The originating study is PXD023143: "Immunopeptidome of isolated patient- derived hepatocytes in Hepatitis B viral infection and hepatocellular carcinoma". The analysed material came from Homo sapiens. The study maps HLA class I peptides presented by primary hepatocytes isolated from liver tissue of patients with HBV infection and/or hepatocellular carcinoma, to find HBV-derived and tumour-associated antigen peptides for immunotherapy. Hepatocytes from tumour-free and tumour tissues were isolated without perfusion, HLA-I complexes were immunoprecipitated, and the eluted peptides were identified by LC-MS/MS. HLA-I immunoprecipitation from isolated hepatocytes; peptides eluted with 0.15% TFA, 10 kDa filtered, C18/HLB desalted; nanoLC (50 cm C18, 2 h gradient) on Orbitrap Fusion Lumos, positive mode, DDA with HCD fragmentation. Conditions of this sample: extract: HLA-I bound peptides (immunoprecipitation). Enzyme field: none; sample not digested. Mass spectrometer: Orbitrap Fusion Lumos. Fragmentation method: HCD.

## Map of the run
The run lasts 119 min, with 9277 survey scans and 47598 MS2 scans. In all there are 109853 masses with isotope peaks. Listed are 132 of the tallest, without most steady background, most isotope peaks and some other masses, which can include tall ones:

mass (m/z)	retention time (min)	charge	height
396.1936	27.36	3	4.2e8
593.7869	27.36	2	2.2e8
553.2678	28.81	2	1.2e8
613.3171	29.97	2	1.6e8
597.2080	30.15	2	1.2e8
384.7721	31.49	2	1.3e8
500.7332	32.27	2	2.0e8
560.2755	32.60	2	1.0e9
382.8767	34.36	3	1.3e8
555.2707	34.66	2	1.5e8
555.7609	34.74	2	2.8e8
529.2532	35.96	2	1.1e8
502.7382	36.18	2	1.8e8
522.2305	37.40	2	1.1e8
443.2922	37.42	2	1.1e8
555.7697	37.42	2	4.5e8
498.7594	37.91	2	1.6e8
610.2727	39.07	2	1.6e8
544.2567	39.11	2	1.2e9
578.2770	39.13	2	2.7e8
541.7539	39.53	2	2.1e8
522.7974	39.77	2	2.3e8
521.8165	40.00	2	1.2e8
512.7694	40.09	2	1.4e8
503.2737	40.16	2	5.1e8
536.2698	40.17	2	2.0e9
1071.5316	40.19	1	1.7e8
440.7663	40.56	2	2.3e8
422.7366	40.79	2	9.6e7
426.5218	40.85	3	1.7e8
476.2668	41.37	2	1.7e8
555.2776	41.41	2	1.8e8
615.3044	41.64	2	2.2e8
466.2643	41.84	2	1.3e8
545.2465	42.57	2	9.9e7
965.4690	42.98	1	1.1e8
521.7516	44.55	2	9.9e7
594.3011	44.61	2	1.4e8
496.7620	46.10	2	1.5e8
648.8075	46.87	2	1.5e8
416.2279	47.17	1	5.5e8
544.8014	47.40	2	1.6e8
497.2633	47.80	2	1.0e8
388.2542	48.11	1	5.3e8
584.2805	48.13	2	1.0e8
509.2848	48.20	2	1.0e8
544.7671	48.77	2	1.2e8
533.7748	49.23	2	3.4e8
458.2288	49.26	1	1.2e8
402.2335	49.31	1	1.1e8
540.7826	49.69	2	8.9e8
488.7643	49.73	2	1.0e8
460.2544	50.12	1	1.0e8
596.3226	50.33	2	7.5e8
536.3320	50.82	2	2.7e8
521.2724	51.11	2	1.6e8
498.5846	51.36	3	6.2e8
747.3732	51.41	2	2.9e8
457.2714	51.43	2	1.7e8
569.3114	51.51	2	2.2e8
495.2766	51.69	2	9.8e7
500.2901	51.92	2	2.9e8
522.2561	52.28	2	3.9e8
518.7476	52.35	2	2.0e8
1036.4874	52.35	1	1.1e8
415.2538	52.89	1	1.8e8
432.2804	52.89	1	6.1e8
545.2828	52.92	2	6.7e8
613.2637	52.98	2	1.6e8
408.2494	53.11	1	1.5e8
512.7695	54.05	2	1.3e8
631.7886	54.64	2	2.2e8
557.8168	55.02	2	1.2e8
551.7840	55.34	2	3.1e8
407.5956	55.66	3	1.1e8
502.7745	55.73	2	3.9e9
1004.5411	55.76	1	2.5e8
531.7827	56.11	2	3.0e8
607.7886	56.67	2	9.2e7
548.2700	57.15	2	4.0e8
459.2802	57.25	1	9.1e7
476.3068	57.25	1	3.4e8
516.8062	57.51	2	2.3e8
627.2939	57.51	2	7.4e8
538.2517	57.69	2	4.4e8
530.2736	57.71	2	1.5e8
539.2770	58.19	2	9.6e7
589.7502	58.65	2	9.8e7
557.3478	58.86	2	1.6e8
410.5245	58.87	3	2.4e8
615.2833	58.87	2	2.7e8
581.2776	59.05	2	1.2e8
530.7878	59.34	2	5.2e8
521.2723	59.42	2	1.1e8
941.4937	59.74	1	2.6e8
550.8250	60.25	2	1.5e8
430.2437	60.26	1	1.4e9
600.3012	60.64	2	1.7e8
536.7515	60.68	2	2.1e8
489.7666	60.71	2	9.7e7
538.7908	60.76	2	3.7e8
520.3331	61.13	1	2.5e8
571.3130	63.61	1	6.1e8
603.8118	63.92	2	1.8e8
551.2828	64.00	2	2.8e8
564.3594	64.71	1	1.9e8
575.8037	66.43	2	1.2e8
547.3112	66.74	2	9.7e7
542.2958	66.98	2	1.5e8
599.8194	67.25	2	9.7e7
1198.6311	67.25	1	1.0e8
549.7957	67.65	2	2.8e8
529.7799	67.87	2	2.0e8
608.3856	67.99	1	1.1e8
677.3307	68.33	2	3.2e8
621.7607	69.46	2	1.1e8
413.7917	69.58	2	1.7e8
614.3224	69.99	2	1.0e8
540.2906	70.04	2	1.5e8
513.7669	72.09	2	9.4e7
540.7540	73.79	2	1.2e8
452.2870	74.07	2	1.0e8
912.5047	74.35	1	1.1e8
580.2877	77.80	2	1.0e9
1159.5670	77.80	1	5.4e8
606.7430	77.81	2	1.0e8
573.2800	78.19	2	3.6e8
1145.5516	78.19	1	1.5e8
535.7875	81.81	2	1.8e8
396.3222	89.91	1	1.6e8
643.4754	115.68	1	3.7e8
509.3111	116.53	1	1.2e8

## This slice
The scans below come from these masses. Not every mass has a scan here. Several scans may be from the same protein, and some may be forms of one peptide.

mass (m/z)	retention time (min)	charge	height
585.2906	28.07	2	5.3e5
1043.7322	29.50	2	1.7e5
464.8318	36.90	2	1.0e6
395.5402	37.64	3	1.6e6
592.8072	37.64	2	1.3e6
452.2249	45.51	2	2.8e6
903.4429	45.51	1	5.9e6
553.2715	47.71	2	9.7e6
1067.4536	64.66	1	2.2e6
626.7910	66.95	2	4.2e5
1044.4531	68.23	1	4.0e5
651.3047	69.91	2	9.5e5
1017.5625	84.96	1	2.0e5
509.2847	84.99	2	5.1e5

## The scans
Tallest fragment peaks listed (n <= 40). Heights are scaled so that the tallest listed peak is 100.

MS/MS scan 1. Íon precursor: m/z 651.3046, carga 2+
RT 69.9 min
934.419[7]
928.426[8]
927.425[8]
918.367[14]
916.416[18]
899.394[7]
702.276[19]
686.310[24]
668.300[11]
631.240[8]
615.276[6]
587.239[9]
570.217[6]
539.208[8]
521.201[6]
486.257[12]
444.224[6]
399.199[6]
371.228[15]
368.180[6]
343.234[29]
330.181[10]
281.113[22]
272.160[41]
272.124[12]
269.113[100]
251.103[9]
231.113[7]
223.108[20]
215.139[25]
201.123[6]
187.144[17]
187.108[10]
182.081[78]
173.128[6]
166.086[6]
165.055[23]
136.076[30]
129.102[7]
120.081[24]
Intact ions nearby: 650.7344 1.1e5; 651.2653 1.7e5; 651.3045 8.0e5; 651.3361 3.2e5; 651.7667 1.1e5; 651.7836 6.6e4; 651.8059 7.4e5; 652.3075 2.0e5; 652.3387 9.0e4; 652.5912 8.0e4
Fragment assignments:
- imm(F), 120.081
- imm(Y), 136.076
- internal TV-CO, 173.128
- y1, 182.081
- internal VS, 187.108
- internal TV, 201.123
- y2-H2O, 251.103
- y2, 269.113
- y3, 368.180
- b7-NH3, 570.217
- b7, 587.239
- b8-H2O, 668.300
- b8, 686.310
- b10-H2O, 916.416
- b10, 934.419
Shortlist: {"ASEGGANVFTVSY": "90%"}

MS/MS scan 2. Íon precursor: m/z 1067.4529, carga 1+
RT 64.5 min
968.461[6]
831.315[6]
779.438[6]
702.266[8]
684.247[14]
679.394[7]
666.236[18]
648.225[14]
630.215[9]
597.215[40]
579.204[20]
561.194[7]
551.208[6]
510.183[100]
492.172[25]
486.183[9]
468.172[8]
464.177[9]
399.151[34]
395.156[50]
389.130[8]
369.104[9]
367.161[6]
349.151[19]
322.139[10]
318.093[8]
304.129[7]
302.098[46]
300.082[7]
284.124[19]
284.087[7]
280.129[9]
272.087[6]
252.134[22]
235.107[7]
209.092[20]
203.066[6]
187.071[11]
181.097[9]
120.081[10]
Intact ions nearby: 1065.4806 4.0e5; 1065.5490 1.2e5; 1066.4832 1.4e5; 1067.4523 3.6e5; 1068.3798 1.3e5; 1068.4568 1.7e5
Fragment assignments:
- imm(F), 120.081
- internal PAD, 284.124
- internal DDS-H2O, 300.082
- internal ADD, 302.098
- internal SSF-H2O, 304.129
- internal DDS, 318.093
- internal SSF, 322.139
- internal ADDS, 389.130
- internal PADD, 399.151
- internal PADDS, 486.183
- b5-H2O, 510.183
- b6-H2O, 597.215
- b7-H2O, 684.247
- b7, 702.266
- b8-H2O, 831.315
Shortlist: {"EPADDSSFSL": "60%"}

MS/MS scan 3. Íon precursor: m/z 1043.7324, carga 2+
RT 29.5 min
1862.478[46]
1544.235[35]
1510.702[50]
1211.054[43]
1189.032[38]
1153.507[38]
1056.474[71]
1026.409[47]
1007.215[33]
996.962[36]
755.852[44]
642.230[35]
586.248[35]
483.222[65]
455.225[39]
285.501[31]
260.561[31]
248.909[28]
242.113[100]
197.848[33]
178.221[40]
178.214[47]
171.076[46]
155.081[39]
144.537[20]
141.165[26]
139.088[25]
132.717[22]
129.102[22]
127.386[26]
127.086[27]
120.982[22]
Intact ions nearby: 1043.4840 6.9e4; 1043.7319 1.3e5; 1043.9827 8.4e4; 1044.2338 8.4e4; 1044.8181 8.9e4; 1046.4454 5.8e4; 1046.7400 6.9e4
Fragment assignments: no assignments
Shortlist: none found

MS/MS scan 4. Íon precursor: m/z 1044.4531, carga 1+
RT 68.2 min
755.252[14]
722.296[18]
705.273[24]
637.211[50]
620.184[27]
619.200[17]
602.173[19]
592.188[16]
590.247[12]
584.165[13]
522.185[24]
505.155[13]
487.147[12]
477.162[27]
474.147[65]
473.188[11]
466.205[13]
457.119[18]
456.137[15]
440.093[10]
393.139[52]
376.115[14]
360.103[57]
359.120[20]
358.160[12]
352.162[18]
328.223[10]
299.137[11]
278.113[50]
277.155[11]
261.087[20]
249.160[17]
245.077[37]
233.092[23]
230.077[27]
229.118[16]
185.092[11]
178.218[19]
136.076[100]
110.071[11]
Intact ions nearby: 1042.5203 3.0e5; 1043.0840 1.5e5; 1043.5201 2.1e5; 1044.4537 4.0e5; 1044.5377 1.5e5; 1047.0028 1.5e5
Fragment assignments:
- imm(Y), 136.076
- y2-H2O, 277.155
- b2, 278.113
- internal EDI, 358.160
- internal NDE, 359.120
- internal DED, 360.103
- b3, 393.139
- internal DEDI, 473.188
- internal NDED, 474.147
- b4-NH3, 505.155
- b4, 522.185
- b5-H2O, 619.200
- b5-NH3, 620.184
- b5, 637.211
Shortlist: {"YNDEDIYL": "90%"}

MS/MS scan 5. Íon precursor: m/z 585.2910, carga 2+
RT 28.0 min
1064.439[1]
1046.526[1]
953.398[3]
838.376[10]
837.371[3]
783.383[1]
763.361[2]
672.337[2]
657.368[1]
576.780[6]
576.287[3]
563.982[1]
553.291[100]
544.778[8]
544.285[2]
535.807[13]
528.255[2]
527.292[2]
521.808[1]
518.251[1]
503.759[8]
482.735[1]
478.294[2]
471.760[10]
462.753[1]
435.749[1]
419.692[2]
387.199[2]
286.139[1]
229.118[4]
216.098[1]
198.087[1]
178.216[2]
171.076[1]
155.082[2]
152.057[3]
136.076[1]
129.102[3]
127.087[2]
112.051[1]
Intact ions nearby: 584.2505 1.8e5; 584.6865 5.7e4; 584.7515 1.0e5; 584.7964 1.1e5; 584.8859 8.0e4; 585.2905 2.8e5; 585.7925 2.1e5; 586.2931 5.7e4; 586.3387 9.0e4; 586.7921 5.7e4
Fragment assignments:
- imm(Y), 136.076
- b3, 387.199
- prec-CH4SO++, 553.291
- prec-H2O++, 576.287
- prec-NH3++, 576.780
- y6, 783.383
Shortlist: {"RTEGQLM[Oxidation]RY": "60%"}

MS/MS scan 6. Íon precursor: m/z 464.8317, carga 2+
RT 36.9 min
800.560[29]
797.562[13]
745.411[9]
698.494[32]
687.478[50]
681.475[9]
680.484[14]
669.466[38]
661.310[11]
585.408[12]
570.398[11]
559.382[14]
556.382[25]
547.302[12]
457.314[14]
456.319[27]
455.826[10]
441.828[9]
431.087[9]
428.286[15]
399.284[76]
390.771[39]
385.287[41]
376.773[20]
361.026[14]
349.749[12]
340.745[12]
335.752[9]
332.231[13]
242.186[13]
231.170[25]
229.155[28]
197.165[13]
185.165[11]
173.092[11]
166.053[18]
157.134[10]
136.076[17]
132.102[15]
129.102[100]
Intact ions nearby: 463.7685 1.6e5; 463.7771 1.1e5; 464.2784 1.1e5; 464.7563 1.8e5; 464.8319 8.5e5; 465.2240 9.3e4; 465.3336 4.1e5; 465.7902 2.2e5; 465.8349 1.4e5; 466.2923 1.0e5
Fragment assignments:
- y1, 132.102
- y2, 231.170
- b2, 242.186
- b6-H2O++, 340.745
- b6++, 349.749
- b7-NH3++, 390.771
- b7++, 399.284
- internal SKLV, 428.286
- prec-H2O++, 455.826
- prec-NH3++, 456.319
- b4, 457.314
- y5, 559.382
- b5, 585.408
- y6-H2O, 669.466
- b6-H2O, 680.484
- y6, 687.478
- b6, 698.494
- b7, 797.562
- y7, 800.560
Shortlist: {"KLKSKLVL": "99%"}

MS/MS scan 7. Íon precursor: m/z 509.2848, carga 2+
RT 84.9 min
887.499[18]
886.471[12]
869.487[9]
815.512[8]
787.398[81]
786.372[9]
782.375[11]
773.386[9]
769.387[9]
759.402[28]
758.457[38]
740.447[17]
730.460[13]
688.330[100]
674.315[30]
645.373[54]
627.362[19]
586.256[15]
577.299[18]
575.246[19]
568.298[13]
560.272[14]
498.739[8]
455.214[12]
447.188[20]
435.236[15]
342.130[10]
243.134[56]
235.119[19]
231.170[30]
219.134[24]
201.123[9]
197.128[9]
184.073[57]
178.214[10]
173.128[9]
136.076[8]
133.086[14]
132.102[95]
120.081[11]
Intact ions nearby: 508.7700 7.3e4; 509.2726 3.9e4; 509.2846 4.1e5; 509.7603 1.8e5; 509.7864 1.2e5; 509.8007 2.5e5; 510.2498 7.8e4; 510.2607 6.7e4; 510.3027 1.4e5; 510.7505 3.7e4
Fragment assignments:
- imm(F), 120.081
- y1, 132.102
- y2, 231.170
- internal PFSD, 447.188
- b5, 560.272
- internal PFSDQ, 575.246
- internal PFSDQV, 674.315
- b6, 688.330
- a7, 759.402
- b7-H2O, 769.387
- b7, 787.398
- b8, 886.471
Shortlist: {"LPFSDQVVL": "98%"}

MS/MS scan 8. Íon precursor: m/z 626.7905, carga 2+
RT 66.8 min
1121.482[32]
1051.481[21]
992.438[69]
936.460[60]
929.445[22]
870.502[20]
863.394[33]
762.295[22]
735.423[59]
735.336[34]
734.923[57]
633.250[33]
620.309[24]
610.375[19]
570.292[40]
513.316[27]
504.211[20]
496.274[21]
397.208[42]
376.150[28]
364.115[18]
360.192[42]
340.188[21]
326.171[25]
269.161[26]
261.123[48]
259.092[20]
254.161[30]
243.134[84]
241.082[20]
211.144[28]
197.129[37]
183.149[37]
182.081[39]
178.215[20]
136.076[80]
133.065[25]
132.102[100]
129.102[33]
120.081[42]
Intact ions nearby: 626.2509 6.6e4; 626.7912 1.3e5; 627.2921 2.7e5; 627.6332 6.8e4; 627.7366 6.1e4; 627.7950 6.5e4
Fragment assignments:
- y1, 132.102
- imm(Y), 136.076
- y2-H2O, 243.134
- b2, 261.123
- b3, 360.192
- internal PYD, 376.150
- internal PYDQ, 504.211
- b5, 620.309
- internal PYDQE, 633.250
- b6, 735.336
- internal PYDQEE, 762.295
- b7, 863.394
- b8, 992.438
- b9, 1121.482
Shortlist: {"YPVPYDQEEL": "99%"}

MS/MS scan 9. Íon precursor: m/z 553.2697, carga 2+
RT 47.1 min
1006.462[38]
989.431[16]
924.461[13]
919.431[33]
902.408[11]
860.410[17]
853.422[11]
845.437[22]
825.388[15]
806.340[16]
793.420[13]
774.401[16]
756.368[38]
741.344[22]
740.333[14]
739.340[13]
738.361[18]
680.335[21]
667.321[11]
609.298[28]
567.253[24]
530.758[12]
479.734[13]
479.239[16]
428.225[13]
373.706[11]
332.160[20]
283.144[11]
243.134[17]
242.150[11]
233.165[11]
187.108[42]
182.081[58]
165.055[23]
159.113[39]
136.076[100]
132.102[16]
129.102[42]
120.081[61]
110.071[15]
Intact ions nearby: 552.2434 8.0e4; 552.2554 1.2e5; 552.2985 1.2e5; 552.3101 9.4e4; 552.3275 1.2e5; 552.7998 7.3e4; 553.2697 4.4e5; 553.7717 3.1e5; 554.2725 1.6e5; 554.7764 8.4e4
Fragment assignments:
- imm(F), 120.081
- imm(Y), 136.076
- a2, 159.113
- y1, 182.081
- b2, 187.108
- b3-H2O, 332.160
- internal KNNA, 428.225
- y5, 609.298
- y6-NH3, 739.340
- y6, 756.368
- b7, 853.422
- y7-NH3, 902.408
- y7, 919.431
- b8, 924.461
- y8-NH3, 989.431
- y8, 1006.462
Shortlist: {"VSYFKNNAY": "99%"}

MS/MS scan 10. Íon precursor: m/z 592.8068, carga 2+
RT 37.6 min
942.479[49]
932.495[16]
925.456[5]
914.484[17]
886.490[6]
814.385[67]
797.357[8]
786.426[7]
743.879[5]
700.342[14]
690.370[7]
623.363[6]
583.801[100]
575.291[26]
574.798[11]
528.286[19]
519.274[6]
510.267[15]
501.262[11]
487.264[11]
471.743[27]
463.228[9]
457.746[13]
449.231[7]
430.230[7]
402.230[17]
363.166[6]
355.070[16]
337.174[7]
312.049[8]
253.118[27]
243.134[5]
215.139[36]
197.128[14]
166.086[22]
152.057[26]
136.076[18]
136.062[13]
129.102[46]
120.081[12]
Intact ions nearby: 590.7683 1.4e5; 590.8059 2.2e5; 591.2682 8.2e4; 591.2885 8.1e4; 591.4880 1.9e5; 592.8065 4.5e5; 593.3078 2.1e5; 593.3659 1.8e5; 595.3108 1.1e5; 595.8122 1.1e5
Fragment assignments:
- imm(F), 120.081
- imm(Y), 136.076
- y1, 166.086
- a2, 215.139
- b2, 243.134
- y2, 253.118
- y3-H2O, 363.166
- b7-H2O++, 457.746
- y7-NH3++, 463.228
- y7++, 471.743
- b8-H2O++, 501.262
- b8++, 510.267
- y8++, 528.286
- prec-H2O++, 583.801
- b5-H2O, 623.363
- y5, 700.342
- b6-H2O, 786.426
- y6-NH3, 797.357
- y6, 814.385
- b7-H2O, 914.484
- y7-NH3, 925.456
- b7, 932.495
- y7, 942.479
Shortlist: {"ELKNRYQSF": "99%"}

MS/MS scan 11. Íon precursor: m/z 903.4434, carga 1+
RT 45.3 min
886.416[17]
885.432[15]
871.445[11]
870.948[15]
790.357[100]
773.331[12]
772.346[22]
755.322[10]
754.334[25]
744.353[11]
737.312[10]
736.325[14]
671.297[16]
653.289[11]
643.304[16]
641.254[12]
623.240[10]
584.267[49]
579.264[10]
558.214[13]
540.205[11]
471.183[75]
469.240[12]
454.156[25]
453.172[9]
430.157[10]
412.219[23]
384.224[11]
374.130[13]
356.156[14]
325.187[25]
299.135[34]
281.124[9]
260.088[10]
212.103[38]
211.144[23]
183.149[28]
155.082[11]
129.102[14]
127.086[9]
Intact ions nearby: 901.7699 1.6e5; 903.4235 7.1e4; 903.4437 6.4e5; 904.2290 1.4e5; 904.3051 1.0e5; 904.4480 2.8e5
Fragment assignments:
- a2, 183.149
- b2, 211.144
- internal PN, 212.103
- internal SGD, 260.088
- internal PNS-H2O, 281.124
- internal PNS, 299.135
- b3, 325.187
- internal PNSG, 356.156
- internal NSGD, 374.130
- a4, 384.224
- b4, 412.219
- b5, 469.240
- internal PNSGD, 471.183
- internal PNSGDS, 558.214
- y6, 579.264
- b6, 584.267
- a7, 643.304
- b7-H2O, 653.289
- b7, 671.297
- a8, 744.353
- b8-H2O, 754.334
- b8-NH3, 755.322
- b8, 772.346
- y8-NH3, 773.331
- y8, 790.357
- prec-H2O, 885.432
- prec-NH3, 886.416
Shortlist: {"LPNSGDSTL": "99%"}

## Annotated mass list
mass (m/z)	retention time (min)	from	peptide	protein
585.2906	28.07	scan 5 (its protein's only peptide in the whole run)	RTEGQLM[Oxidation]RY (uncertain)	AMOT, if the peptide is right (rests on one peptide)
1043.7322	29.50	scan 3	no label	-
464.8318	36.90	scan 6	KLKSKLVL	HSD17B11
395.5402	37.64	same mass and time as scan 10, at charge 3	ELKNRYQSF	UGT1A6
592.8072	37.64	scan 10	ELKNRYQSF	UGT1A6
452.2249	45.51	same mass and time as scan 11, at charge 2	LPNSGDSTL	DCAF8
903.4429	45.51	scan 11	LPNSGDSTL	DCAF8
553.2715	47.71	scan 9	VSYFKNNAY	DARS1
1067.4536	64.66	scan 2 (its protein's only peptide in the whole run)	EPADDSSFSL (uncertain)	STING1, if the peptide is right (rests on one peptide)
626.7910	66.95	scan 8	YPVPYDQEEL	UGT1A6
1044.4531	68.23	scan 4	YNDEDIYL	DCAF8 (or a close relative)
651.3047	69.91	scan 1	ASEGGANVFTVSY	DARS1
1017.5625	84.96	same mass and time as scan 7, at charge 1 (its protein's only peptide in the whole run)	LPFSDQVVL	CIT (rests on one peptide)
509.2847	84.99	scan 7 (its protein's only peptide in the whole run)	LPFSDQVVL	CIT (rests on one peptide)

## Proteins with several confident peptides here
- Scans 1 and 9: 2 peptides of Aspartate--tRNA ligase, cytoplasmic (DARS1, P14868). These scans cover residues 227-245 of its 501 residues.
- Scans 4 and 11: 2 peptides of DDB1- and CUL4-associated factor 8 (DCAF8, Q5TAQ9). These scans cover residues 245-253 and 406-413 of its 597 residues. 1 of the peptides could also come from a close relative.
- Scans 8 and 10: 2 peptides of UDP-glucuronosyltransferase 1A6 (UGT1A6, P19224). These scans cover residues 78-94 of its 532 residues.